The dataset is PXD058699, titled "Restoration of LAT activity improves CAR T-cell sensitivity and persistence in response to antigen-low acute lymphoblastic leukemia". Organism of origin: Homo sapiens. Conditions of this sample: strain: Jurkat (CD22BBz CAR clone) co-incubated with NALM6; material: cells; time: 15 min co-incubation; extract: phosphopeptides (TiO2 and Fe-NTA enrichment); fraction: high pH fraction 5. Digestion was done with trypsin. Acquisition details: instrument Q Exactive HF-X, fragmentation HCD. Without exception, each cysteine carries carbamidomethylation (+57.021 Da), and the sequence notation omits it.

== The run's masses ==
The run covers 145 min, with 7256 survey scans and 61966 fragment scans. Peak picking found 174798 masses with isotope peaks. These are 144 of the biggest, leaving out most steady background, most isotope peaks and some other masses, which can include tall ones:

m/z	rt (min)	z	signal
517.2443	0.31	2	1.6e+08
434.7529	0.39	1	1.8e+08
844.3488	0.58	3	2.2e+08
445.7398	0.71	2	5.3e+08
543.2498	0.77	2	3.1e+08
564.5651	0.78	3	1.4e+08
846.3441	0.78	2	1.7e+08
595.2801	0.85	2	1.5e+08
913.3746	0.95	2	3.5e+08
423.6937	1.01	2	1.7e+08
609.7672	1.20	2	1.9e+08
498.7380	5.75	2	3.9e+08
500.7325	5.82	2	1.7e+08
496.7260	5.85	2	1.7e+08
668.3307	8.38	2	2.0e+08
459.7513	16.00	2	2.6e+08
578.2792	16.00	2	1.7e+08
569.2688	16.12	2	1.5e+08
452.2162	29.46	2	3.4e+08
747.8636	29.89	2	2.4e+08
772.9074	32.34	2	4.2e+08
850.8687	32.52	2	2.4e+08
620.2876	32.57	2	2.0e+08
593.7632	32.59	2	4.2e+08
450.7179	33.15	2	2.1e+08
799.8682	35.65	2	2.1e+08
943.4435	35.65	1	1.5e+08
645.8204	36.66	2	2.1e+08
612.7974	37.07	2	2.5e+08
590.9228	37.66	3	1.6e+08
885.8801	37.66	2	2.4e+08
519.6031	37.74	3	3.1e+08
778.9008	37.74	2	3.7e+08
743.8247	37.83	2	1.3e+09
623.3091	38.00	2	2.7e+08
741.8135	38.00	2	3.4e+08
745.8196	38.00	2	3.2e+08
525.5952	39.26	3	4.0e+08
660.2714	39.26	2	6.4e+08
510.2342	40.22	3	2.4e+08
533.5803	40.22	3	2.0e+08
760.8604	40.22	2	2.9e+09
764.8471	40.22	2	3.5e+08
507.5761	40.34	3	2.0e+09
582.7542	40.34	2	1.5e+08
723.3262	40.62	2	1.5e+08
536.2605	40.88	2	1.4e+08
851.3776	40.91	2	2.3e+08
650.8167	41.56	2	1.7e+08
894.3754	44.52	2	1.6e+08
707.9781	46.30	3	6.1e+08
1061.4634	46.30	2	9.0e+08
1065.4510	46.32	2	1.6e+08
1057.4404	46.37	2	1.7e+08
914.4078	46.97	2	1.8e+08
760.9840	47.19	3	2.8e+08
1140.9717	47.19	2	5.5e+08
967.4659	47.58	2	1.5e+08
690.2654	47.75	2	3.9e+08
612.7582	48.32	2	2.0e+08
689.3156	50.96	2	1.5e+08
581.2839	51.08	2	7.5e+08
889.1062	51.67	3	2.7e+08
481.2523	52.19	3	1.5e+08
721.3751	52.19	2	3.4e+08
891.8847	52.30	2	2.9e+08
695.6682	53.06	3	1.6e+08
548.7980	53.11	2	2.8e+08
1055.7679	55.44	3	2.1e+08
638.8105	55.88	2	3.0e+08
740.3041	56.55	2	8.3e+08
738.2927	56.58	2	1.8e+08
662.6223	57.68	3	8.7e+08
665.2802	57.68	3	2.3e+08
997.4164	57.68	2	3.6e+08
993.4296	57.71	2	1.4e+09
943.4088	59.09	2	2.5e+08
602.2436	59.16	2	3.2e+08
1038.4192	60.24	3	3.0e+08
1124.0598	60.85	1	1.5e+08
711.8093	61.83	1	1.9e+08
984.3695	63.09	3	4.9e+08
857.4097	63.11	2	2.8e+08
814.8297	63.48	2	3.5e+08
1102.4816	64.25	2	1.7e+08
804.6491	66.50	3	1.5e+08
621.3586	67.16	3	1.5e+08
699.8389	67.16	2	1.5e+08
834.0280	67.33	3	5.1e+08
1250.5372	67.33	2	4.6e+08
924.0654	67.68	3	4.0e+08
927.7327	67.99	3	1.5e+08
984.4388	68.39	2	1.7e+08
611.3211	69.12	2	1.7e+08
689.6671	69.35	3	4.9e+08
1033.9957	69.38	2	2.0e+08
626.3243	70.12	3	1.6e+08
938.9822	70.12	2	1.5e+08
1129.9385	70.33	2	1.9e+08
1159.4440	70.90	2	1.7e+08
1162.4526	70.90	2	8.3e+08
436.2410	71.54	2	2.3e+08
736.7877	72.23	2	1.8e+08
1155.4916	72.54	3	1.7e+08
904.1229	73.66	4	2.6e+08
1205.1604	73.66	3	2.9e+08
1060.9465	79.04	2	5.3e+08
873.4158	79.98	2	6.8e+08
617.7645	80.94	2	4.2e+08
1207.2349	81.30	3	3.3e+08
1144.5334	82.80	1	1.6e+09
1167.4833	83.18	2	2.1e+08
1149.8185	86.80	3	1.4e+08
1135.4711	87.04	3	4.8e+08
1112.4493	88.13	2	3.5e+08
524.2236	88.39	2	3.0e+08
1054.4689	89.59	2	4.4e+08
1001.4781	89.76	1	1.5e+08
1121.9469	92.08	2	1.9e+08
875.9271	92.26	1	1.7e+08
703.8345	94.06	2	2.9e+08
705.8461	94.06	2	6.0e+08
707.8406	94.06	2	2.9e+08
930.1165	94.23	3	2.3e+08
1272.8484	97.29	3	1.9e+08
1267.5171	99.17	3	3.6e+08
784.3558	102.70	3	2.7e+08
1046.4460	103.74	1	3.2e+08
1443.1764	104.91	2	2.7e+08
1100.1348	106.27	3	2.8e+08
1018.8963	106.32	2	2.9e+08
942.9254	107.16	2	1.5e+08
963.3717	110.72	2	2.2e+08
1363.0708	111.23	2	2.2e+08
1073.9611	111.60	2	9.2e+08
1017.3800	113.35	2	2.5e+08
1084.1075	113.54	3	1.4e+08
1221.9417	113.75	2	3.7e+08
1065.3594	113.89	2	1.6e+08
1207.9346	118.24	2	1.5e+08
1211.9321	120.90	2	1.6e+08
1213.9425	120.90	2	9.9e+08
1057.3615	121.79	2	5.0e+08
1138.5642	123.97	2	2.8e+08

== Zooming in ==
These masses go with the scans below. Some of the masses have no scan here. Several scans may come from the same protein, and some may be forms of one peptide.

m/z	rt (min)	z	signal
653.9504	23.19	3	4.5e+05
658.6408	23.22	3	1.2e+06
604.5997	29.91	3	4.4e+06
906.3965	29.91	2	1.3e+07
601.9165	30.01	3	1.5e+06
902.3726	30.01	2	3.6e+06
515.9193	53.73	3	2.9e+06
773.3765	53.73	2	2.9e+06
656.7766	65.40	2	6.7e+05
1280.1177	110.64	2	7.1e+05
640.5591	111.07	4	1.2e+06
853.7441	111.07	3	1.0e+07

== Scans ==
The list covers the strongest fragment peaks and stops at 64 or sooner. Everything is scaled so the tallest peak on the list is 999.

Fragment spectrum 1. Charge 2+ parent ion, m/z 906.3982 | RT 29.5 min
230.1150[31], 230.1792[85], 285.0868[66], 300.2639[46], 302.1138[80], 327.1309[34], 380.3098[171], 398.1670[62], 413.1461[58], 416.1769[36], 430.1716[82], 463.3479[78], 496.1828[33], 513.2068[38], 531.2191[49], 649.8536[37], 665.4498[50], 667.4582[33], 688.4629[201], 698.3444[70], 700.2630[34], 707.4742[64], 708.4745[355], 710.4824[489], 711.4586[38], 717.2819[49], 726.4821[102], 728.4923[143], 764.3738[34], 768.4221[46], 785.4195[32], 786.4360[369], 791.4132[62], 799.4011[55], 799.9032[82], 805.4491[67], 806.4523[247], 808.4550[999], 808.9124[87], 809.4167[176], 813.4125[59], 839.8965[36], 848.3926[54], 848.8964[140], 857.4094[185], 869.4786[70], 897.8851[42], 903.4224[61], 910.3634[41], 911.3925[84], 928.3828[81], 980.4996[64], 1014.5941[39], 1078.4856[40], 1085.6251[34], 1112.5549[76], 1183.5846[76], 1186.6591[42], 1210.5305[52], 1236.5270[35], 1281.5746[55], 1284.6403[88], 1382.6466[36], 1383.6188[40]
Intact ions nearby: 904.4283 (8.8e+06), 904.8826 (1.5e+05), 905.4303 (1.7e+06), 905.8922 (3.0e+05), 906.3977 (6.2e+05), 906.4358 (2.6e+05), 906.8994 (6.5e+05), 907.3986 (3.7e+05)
Matched peaks:
* 380.3098 = y3
* 786.4360 = y7
* 1210.5305 = y10
* 1281.5746 = y11
* 302.1138 = b2
* 430.1716 = b3
* 531.2191 = b4
* 717.2819 = b6
* 463.3479 = y4-H3PO4
* 688.4629 = y7-H3PO4
* 768.4221 = y7-H2O
* 869.4786 = y8-H3PO4
* 1078.4856 = y9-NH3
* 1112.5549 = y10-H3PO4
* 1183.5846 = y11-H3PO4
* 1284.6403 = y12-H3PO4
* 764.3738 = y14-H3PO4++
* 413.1461 = b3-NH3
* 513.2068 = b4-H2O
* 700.2630 = b6-NH3
* 928.3828 = b8-H3PO4
* 857.4094 = precursor-H3PO4++
* 897.8851 = precursor-NH3++
* 416.1769 = internal-DQTA
Ranked matches:
1. WDQTADQT[Phospho]PGAT[Phospho]PK[Label:2H(4)]K[Label:2H(4)]: 99%
Protein: Splicing factor 3B subunit 1 (SF3B1, O75533)

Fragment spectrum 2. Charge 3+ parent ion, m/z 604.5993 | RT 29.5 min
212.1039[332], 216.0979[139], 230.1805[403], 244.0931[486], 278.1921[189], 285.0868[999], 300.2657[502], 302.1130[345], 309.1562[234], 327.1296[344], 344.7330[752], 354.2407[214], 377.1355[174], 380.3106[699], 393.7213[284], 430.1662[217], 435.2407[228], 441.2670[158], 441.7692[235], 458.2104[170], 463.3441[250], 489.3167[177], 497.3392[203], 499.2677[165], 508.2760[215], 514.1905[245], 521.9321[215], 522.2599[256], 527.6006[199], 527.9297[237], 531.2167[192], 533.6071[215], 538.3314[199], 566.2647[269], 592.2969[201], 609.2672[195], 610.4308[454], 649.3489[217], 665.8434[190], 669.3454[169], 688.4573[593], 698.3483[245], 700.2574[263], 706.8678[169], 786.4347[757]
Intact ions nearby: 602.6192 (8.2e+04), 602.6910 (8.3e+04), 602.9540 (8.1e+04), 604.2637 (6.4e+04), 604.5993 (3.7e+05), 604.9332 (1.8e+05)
The same neutral mass as scan 1, in a different charge state and at about the same time. Shared peaks include that scan's b2, b4, y3 and y7.
Matched peaks:
* 380.3106 = y3
* 786.4347 = y7
* 393.7213 = y7++
* 302.1130 = b2
* 531.2167 = b4
* 463.3441 = y4-H3PO4
* 688.4573 = y7-H3PO4
* 344.7330 = y7-H3PO4++
* 435.2407 = y8-H3PO4++
* 499.2677 = y9-H3PO4++
* 592.2969 = y11-H3PO4++
* 514.1905 = b4-NH3
* 700.2574 = b6-NH3
Ranked matches:
1. WDQTADQT[Phospho]PGAT[Phospho]PK[Label:2H(4)]K[Label:2H(4)]: 90%
Protein: Splicing factor 3B subunit 1 (SF3B1, O75533)

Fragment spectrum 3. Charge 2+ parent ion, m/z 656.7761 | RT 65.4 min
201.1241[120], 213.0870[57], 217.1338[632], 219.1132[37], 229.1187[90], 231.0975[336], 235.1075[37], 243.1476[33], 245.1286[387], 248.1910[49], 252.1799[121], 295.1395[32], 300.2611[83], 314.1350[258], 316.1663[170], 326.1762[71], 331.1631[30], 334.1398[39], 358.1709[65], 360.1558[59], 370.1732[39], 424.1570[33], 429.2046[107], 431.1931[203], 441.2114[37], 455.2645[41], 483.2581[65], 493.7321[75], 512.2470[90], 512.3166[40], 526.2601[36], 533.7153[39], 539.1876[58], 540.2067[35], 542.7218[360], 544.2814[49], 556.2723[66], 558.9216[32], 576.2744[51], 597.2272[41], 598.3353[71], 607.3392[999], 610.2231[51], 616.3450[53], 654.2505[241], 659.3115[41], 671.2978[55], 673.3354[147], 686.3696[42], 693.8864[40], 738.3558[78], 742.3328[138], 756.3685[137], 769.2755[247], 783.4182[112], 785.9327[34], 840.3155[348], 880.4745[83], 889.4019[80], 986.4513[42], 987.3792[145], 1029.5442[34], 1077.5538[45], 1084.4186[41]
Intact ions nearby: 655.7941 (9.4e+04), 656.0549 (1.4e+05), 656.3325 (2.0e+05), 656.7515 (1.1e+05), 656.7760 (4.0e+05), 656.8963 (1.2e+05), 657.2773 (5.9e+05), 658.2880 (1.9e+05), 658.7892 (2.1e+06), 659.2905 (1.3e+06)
Matched peaks:
* 231.0975 = y2
* 540.2067 = y4
* 597.2272 = y5
* 654.2505 = y6
* 769.2755 = y7
* 840.3155 = y8
* 987.3792 = y9
* 1084.4186 = y10
* 542.7218 = y10++
* 229.1187 = b2
* 326.1762 = b3
* 544.2814 = b5
* 659.3115 = b6
* 213.0870 = y2-H2O
* 314.1350 = y3-H3PO4
* 556.2723 = y6-H3PO4
* 671.2978 = y7-H3PO4
* 742.3328 = y8-H3PO4
* 889.4019 = y9-H3PO4
* 986.4513 = y10-H3PO4
* 493.7321 = y10-H3PO4++
* 533.7153 = y10-H2O++
* 526.2601 = b5-H2O
* 201.1241 = a2
* 217.1338 = internal-PF-CO
* 219.1132 = internal-FA
* 243.1476 = internal-GGK
* 245.1286 = internal-PF
* 316.1663 = internal-PFA
* 334.1398 = internal-FAD
* 358.1709 = internal-DGGK
* 360.1558 = internal-DPF
* 424.1570 = internal-GGKT[Phospho]
* 431.1931 = internal-DPFA
Ranked matches:
1. LDPFADGGKT[Phospho]PD: 99%
Protein: Splicing factor 3B subunit 1 (SF3B1, O75533)

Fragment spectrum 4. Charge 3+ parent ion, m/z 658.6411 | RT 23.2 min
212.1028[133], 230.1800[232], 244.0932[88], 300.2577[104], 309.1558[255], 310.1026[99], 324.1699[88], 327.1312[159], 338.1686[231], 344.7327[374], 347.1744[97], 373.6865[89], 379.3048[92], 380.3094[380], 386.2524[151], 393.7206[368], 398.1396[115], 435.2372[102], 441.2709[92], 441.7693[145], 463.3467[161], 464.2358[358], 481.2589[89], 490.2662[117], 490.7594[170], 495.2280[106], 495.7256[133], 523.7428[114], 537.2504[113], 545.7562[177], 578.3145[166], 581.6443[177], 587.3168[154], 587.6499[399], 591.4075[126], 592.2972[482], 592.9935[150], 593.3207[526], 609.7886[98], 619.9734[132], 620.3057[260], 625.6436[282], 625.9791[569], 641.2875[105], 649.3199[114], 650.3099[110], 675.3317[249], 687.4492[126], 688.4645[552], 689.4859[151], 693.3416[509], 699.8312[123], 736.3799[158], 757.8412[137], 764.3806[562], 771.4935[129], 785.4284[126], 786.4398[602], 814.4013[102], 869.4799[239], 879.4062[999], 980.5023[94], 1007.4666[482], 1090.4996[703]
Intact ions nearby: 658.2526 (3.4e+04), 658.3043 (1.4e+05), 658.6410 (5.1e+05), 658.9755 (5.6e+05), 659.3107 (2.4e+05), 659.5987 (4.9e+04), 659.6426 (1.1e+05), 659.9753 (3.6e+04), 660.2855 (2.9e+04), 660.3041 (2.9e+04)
Compared with scan 1, the neutral mass is about 162.12 Da heavier. Recurring here: scan 1's y3 and y7. Shifted by that mass: scan 1's b2 to 464.2358 (b3 here), b3 to 592.2972 (b4 here), b4 to 693.3416 (b5 here), b6 to 879.4062 (b7 here).
Matched peaks:
* 380.3094 = y3
* 786.4398 = y7
* 393.7206 = y7++
* 641.2875 = y11++
* 464.2358 = b3
* 592.2972 = b4
* 693.3416 = b5
* 347.1744 = b5++
* 764.3806 = b6
* 879.4062 = b7
* 1007.4666 = b8
* 463.3467 = y4-H3PO4
* 591.4075 = y6-H3PO4
* 688.4645 = y7-H3PO4
* 344.7327 = y7-H3PO4++
* 869.4799 = y8-H3PO4
* 435.2372 = y8-H3PO4++
* 675.3317 = b5-H2O
* 338.1686 = b5-H2O++
* 373.6865 = b6-H2O++
* 495.2280 = b8-H2O++
* 495.7256 = b8-NH3++
* 1090.4996 = b9-H3PO4
* 545.7562 = b9-H3PO4++
* 736.3799 = a6
* 625.9791 = precursor-H3PO4+++
* 230.1800 = internal-PK[Label:2H(4)]
* 244.0932 = internal-DQ
Ranked matches:
1. R[Label:13C(6)]WDQTADQT[Phospho]PGAT[Phospho]PK[Label:2H(4)]K[Label:2H(4)]: 99%
Protein: Splicing factor 3B subunit 1 (SF3B1, O75533)

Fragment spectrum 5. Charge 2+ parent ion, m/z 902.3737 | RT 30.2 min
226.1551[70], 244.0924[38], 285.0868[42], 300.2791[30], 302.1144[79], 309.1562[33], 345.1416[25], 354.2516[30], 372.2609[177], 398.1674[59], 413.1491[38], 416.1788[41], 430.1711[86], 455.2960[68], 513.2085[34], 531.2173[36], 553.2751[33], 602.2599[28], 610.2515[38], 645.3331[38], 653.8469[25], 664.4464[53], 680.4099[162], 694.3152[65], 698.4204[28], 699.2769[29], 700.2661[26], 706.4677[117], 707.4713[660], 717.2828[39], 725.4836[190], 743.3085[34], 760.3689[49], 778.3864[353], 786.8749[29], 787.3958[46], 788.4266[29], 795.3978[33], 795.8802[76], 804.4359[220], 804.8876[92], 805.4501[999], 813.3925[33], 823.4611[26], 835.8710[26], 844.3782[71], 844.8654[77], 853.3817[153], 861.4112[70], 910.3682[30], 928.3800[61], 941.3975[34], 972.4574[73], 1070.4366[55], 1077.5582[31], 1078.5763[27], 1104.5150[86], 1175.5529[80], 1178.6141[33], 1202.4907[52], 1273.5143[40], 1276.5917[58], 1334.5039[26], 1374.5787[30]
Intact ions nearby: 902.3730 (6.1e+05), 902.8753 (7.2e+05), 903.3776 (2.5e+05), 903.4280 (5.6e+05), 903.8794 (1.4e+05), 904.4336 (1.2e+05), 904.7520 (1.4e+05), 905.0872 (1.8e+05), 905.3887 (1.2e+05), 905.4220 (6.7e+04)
Against scan 2, the neutral mass is about 8.04 Da lighter. The peaks in common include that scan's b2 and b4. Moved by the same mass: that scan's y3 to 372.2609, y7 to 778.3864.
Matched peaks:
* 372.2609 = y3
* 553.2751 = y4
* 778.3864 = y7
* 1202.4907 = y10
* 1273.5143 = y11
* 1374.5787 = y12
* 302.1144 = b2
* 430.1711 = b3
* 531.2173 = b4
* 602.2599 = b5
* 717.2828 = b6
* 354.2516 = y3-H2O
* 455.2960 = y4-H3PO4
* 680.4099 = y7-H3PO4
* 760.3689 = y7-H2O
* 861.4112 = y8-H3PO4
* 941.3975 = y8-H2O
* 1070.4366 = y9-NH3
* 1104.5150 = y10-H3PO4
* 1175.5529 = y11-H3PO4
* 1276.5917 = y12-H3PO4
* 743.3085 = y13-NH3++
* 413.1491 = b3-NH3
* 513.2085 = b4-H2O
* 699.2769 = b6-H2O
* 700.2661 = b6-NH3
* 928.3800 = b8-H3PO4
* 1334.5039 = b12-H3PO4
* 853.3817 = precursor-H3PO4++
* 345.1416 = internal-DQT
* 416.1788 = internal-DQTA
Ranked matches:
1. WDQTADQT[Phospho]PGAT[Phospho]PKK: 99%
Protein: Splicing factor 3B subunit 1 (SF3B1, O75533)

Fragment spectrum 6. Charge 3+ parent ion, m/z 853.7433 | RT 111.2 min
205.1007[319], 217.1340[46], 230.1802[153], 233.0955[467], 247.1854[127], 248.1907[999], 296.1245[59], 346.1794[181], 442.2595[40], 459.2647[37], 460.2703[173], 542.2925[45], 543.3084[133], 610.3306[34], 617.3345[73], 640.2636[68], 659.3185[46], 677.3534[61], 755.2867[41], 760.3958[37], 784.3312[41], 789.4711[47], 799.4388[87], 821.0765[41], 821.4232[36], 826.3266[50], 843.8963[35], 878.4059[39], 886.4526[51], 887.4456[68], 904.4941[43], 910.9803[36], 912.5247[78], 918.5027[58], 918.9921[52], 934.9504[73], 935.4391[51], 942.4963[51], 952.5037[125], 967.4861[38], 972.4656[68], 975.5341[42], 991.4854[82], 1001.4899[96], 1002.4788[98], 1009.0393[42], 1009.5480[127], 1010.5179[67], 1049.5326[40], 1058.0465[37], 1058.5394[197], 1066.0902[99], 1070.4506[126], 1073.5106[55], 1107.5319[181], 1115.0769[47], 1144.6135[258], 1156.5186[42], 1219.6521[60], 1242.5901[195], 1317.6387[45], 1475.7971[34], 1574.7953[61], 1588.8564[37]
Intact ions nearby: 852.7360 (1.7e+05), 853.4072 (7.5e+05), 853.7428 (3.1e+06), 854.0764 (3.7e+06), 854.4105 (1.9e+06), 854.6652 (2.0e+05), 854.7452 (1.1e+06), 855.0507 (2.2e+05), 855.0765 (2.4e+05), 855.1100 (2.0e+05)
Matched peaks:
* 248.1907 = y2
* 460.2703 = y4
* 887.4456 = y8
* 1002.4788 = y9
* 1073.5106 = y10
* 1317.6387 = y12
* 659.3185 = y12++
* 967.4861 = y17++
* 1107.5319 = y19++
* 233.0955 = b2
* 346.1794 = b3
* 459.2647 = b4
* 1242.5901 = b10
* 1156.5186 = b20++
* 230.1802 = y2-H2O
* 442.2595 = y4-H2O
* 543.3084 = y5-H3PO4
* 789.4711 = y8-H3PO4
* 904.4941 = y9-H3PO4
* 975.5341 = y10-H3PO4
* 1219.6521 = y12-H3PO4
* 610.3306 = y12-H3PO4++
* 918.5027 = y17-H3PO4++
* 1058.5394 = y19-H3PO4++
* 1115.0769 = y20-H3PO4++
* 1144.6135 = b10-H3PO4
* 1574.7953 = b14-H3PO4
* 910.9803 = b17-H3PO4++
* 1001.4899 = b18-H3PO4++
* 205.1007 = a2
* 821.0765 = precursor-H3PO4+++
* 617.3345 = internal-PER[Label:13C(6)]LD
Ranked matches:
1. TMIIS[Phospho]PER[Label:13C(6)]LDPFADGGK[Label:2H(4)]T[Phospho]PDPK[Label:2H(4)]: 99%
Protein: Splicing factor 3B subunit 1 (SF3B1, O75533)

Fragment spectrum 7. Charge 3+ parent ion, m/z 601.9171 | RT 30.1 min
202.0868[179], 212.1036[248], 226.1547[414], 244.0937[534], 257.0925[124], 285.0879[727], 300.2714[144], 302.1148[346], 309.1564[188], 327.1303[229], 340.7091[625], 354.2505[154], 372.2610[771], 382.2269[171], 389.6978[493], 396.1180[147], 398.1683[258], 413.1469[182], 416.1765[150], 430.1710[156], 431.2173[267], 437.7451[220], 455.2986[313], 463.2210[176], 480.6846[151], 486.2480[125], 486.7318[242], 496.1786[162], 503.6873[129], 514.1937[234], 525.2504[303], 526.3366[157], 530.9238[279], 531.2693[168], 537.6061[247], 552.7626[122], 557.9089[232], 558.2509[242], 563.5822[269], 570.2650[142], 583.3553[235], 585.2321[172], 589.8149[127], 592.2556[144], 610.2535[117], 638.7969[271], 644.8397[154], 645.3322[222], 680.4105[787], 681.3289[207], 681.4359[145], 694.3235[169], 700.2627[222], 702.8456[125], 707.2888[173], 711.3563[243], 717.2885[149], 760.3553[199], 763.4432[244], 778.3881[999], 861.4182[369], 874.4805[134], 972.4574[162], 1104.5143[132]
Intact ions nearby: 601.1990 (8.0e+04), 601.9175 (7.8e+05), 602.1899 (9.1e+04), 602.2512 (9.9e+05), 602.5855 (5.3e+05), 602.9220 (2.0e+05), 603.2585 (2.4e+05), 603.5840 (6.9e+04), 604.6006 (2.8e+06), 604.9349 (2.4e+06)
The same neutral mass as scan 5, at another charge and at about the same time. Shared peaks include scan 5's b2, b3, b6, y3 and y7.
Matched peaks:
* 372.2610 = y3
* 681.3289 = y6
* 778.3881 = y7
* 389.6978 = y7++
* 302.1148 = b2
* 430.1710 = b3
* 717.2885 = b6
* 354.2505 = y3-H2O
* 455.2986 = y4-H3PO4
* 526.3366 = y5-H3PO4
* 583.3553 = y6-H3PO4
* 680.4105 = y7-H3PO4
* 340.7091 = y7-H3PO4++
* 861.4182 = y8-H3PO4
* 431.2173 = y8-H3PO4++
* 1104.5143 = y10-H3PO4
* 552.7626 = y10-H3PO4++
* 638.7969 = y12-H3PO4++
* 413.1469 = b3-NH3
* 514.1937 = b4-NH3
* 585.2321 = b5-NH3
* 700.2627 = b6-NH3
* 226.1547 = internal-PK
* 244.0937 = internal-DQ
* 416.1765 = internal-DQTA
Ranked matches:
1. WDQTADQT[Phospho]PGAT[Phospho]PKK: 99%
Protein: Splicing factor 3B subunit 1 (SF3B1, O75533)

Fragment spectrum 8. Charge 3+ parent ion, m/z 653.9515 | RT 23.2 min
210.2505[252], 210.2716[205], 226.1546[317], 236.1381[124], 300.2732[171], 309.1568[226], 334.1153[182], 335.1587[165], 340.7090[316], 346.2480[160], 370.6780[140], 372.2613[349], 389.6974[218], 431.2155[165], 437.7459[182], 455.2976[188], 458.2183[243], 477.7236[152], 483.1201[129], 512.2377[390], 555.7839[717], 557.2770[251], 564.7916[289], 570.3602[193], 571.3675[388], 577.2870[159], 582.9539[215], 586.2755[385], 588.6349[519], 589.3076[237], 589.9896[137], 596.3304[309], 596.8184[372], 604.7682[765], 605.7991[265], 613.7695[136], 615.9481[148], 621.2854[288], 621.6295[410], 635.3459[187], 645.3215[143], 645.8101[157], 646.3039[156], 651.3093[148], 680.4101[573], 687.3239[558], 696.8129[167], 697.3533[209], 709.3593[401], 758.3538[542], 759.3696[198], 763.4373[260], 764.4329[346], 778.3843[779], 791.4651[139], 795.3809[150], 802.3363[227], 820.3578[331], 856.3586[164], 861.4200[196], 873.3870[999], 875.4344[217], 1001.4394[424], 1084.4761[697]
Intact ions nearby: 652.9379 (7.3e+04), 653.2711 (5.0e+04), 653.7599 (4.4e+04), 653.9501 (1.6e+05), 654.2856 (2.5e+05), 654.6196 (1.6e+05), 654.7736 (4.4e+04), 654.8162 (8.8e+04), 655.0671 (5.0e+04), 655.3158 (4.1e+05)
Relative to scan 5, this peptide measures about 156.10 Da heavier. Shared peaks include that scan's y3 and y7. Shifted by that mass: that scan's b2 to 458.2183 (b3 here), b3 to 586.2755 (b4 here), b4 to 687.3239 (b5 here), b5 to 758.3538 (b6 here), b6 to 873.3870 (b7 here).
Matched peaks:
* 372.2613 = y3
* 778.3843 = y7
* 389.6974 = y7++
* 458.2183 = b3
* 586.2755 = b4
* 687.3239 = b5
* 758.3538 = b6
* 873.3870 = b7
* 1001.4394 = b8
* 455.2976 = y4-H3PO4
* 680.4101 = y7-H3PO4
* 340.7090 = y7-H3PO4++
* 861.4200 = y8-H3PO4
* 431.2155 = y8-H3PO4++
* 335.1587 = b5-H2O++
* 370.6780 = b6-H2O++
* 856.3586 = b7-NH3
* 1084.4761 = b9-H3PO4
* 621.2854 = precursor-H3PO4+++
Ranked matches:
1. RWDQTADQT[Phospho]PGAT[Phospho]PKK: 99%
Protein: Splicing factor 3B subunit 1 (SF3B1, O75533)

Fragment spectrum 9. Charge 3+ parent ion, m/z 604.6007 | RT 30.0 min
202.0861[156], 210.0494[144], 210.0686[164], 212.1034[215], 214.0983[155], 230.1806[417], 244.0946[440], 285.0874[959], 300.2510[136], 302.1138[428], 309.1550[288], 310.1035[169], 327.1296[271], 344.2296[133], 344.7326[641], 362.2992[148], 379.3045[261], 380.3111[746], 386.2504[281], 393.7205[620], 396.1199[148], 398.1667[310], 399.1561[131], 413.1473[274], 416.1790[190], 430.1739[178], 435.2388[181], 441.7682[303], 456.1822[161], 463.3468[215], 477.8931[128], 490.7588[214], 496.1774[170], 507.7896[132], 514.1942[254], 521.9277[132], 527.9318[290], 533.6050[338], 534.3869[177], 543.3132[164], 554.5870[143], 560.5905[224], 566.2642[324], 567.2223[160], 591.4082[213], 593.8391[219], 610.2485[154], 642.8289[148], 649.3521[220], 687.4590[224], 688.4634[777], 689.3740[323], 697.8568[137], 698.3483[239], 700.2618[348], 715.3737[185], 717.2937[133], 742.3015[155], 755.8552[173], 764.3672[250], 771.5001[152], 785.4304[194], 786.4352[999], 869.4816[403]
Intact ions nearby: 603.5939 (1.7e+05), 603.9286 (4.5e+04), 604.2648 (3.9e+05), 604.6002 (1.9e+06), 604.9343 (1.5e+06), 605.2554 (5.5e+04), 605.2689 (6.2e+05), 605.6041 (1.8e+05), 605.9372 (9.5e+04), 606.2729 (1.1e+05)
Same neutral mass as scan 1, at another charge. Shared peaks include scan 1's b2, b3, b6, y3 and y7.
Matched peaks:
* 380.3111 = y3
* 689.3740 = y6
* 786.4352 = y7
* 393.7205 = y7++
* 755.8552 = y13++
* 302.1138 = b2
* 430.1739 = b3
* 717.2937 = b6
* 362.2992 = y3-H2O
* 463.3468 = y4-H3PO4
* 543.3132 = y4-H2O
* 534.3869 = y5-H3PO4
* 591.4082 = y6-H3PO4
* 688.4634 = y7-H3PO4
* 344.7326 = y7-H3PO4++
* 869.4816 = y8-H3PO4
* 435.2388 = y8-H3PO4++
* 642.8289 = y12-H3PO4++
* 764.3672 = y14-H3PO4++
* 413.1473 = b3-NH3
* 514.1942 = b4-NH3
* 700.2618 = b6-NH3
* 230.1806 = internal-PK[Label:2H(4)]
* 244.0946 = internal-DQ
* 416.1790 = internal-DQTA
Ranked matches:
1. WDQTADQT[Phospho]PGAT[Phospho]PK[Label:2H(4)]K[Label:2H(4)]: 99%
Protein: Splicing factor 3B subunit 1 (SF3B1, O75533)

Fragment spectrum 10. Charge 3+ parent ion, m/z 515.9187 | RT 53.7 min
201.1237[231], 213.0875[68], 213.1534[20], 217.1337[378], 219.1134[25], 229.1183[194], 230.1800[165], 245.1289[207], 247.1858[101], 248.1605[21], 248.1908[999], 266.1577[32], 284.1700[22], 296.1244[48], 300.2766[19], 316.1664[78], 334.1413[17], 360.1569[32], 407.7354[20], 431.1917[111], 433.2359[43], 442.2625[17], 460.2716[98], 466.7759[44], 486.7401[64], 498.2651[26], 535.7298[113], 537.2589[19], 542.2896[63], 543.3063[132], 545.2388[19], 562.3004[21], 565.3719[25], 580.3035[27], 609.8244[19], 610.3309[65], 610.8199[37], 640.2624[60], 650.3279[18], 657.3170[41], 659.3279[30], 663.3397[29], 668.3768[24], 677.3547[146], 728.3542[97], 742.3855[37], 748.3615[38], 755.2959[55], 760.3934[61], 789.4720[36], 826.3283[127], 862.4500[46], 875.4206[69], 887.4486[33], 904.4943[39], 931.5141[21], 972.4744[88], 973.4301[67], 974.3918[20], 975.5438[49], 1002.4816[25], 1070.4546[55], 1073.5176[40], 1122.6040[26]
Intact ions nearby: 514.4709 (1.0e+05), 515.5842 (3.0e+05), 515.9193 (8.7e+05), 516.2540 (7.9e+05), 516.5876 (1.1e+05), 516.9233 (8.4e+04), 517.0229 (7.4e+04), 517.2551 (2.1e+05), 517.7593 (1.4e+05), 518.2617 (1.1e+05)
Compared with scan 3, the neutral mass is about 233.20 Da heavier. Recurring here: scan 3's b2. Shifted by that mass, divided by the ion's charge: scan 3's y6 to 887.4486 (y8 here), y7 to 1002.4816 (y9 here), y8 to 1073.5176 (y10 here), y10++ to 659.3279 (y12++ here).
Matched peaks:
* 248.1908 = y2
* 460.2716 = y4
* 887.4486 = y8
* 1002.4816 = y9
* 1073.5176 = y10
* 537.2589 = y10++
* 659.3279 = y12++
* 229.1183 = b2
* 230.1800 = y2-H2O
* 442.2625 = y4-H2O
* 543.3063 = y5-H3PO4
* 789.4720 = y8-H3PO4
* 904.4943 = y9-H3PO4
* 975.5438 = y10-H3PO4
* 1122.6040 = y11-H3PO4
* 610.3309 = y12-H3PO4++
* 201.1237 = a2
* 213.0875 = internal-DP
* 217.1337 = internal-PF-CO
* 219.1134 = internal-FA
* 245.1289 = internal-PF
* 316.1664 = internal-PFA
* 334.1413 = internal-FAD
* 360.1569 = internal-DPF
* 431.1917 = internal-DPFA
* 545.2388 = internal-PFADGG
Ranked matches:
1. LDPFADGGK[Label:2H(4)]T[Phospho]PDPK[Label:2H(4)]: 99%
Protein: Splicing factor 3B subunit 1 (SF3B1, O75533)

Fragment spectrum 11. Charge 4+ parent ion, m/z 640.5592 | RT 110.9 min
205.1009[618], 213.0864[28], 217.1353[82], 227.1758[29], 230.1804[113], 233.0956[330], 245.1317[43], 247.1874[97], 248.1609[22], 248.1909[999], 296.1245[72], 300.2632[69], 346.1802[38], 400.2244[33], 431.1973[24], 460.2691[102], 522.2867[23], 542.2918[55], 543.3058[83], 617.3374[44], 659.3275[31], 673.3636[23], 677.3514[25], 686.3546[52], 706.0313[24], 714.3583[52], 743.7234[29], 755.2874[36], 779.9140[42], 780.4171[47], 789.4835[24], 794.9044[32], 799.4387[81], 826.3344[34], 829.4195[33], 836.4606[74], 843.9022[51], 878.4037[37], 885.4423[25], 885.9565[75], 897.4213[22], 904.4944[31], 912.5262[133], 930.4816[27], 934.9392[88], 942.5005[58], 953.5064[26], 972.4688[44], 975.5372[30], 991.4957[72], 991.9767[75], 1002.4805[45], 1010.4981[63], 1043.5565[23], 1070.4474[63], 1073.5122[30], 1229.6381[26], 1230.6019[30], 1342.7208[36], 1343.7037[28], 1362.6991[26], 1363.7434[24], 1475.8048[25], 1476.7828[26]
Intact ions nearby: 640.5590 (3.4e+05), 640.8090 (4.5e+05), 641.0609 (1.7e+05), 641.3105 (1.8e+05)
The same neutral mass as scan 6, at another charge and at about the same time. The peaks in common include scan 6's b2, b3, y2, y4, y9 and y10.
Matched peaks:
* 248.1909 = y2
* 460.2691 = y4
* 1002.4805 = y9
* 1073.5122 = y10
* 233.0956 = b2
* 346.1802 = b3
* 230.1804 = y2-H2O
* 543.3058 = y5-H3PO4
* 904.4944 = y9-H3PO4
* 975.5372 = y10-H3PO4
* 205.1009 = a2
* 213.0864 = internal-DP
* 217.1353 = internal-MI-CO
* 227.1758 = internal-II
* 245.1317 = internal-MI
* 617.3374 = internal-PER[Label:13C(6)]LD
Ranked matches:
1. TMIIS[Phospho]PER[Label:13C(6)]LDPFADGGK[Label:2H(4)]T[Phospho]PDPK[Label:2H(4)]: 90%
Protein: Splicing factor 3B subunit 1 (SF3B1, O75533)

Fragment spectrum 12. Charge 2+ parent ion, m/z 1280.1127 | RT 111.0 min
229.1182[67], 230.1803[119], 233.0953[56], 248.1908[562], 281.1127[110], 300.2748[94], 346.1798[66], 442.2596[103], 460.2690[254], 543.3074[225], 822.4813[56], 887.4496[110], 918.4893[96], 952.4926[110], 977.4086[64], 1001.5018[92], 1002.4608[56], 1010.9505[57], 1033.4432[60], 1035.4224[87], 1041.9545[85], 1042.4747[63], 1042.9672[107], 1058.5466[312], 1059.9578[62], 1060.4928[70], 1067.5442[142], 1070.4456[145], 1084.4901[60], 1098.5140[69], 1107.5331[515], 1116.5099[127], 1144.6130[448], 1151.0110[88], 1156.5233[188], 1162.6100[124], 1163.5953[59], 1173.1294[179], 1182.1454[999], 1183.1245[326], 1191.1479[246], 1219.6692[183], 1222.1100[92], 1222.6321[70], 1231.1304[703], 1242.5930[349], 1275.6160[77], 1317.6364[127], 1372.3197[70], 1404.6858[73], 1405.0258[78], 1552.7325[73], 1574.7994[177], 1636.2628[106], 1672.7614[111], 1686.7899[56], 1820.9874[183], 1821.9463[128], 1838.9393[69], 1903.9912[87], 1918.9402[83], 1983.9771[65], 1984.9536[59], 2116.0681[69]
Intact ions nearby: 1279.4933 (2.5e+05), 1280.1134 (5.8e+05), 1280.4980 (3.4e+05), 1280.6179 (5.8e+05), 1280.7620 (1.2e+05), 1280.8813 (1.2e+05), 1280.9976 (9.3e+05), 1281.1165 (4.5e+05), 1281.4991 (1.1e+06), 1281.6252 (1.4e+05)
Same neutral mass as scan 6, at another charge and at about the same time. Recurring here: that scan's b3, b10, b20++, y2, y4, y8, y12 and y19++.
Matched peaks:
* 248.1908 = y2
* 460.2690 = y4
* 887.4496 = y8
* 1317.6364 = y12
* 1107.5331 = y19++
* 233.0953 = b2
* 346.1798 = b3
* 1242.5930 = b10
* 1672.7614 = b14
* 1918.9402 = b17
* 1156.5233 = b20++
* 230.1803 = y2-H2O
* 442.2596 = y4-H2O
* 543.3074 = y5-H3PO4
* 1219.6692 = y12-H3PO4
* 918.4893 = y17-H3PO4++
* 1042.4747 = y18-NH3++
* 2116.0681 = y19-H3PO4
* 1058.5466 = y19-H3PO4++
* 1098.5140 = y19-H2O++
* 1144.6130 = b10-H3PO4
* 1574.7994 = b14-H3PO4
* 1001.5018 = b18-H3PO4++
* 1231.1304 = precursor-H3PO4++
* 229.1182 = internal-LD
* 1042.9672 = y18-NH3++ isotope
Ranked matches:
1. TMIIS[Phospho]PER[Label:13C(6)]LDPFADGGK[Label:2H(4)]T[Phospho]PDPK[Label:2H(4)]: 85%
2. anything else: 15%
Protein: Splicing factor 3B subunit 1 (SF3B1, O75533)

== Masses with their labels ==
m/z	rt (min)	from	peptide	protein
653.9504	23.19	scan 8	RWDQTADQT[Phospho]PGAT[Phospho]PKK	SF3B1
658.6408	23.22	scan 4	R[Label:13C(6)]WDQTADQT[Phospho]PGAT[Phospho]PK[Label:2H(4)]K[Label:2H(4)]	SF3B1
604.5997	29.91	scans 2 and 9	WDQTADQT[Phospho]PGAT[Phospho]PK[Label:2H(4)]K[Label:2H(4)]	SF3B1
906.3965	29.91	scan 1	WDQTADQT[Phospho]PGAT[Phospho]PK[Label:2H(4)]K[Label:2H(4)]	SF3B1
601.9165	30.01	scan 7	WDQTADQT[Phospho]PGAT[Phospho]PKK	SF3B1
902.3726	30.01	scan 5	WDQTADQT[Phospho]PGAT[Phospho]PKK	SF3B1
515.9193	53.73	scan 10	LDPFADGGK[Label:2H(4)]T[Phospho]PDPK[Label:2H(4)]	SF3B1
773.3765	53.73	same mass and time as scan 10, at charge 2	LDPFADGGK[Label:2H(4)]T[Phospho]PDPK[Label:2H(4)]	SF3B1
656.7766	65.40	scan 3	LDPFADGGKT[Phospho]PD	SF3B1
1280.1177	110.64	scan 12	TMIIS[Phospho]PER[Label:13C(6)]LDPFADGGK[Label:2H(4)]T[Phospho]PDPK[Label:2H(4)]	SF3B1
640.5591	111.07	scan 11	TMIIS[Phospho]PER[Label:13C(6)]LDPFADGGK[Label:2H(4)]T[Phospho]PDPK[Label:2H(4)]	SF3B1
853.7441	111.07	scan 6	TMIIS[Phospho]PER[Label:13C(6)]LDPFADGGK[Label:2H(4)]T[Phospho]PDPK[Label:2H(4)]	SF3B1

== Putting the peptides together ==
- Scans 1, 2, 3, 4, 5, 6, 7, 8, 9, 10, 11 and 12: 5 peptides of Splicing factor 3B subunit 1 (SF3B1, O75533). These scans cover residues 125-146 and 199-214 of its 1304 residues.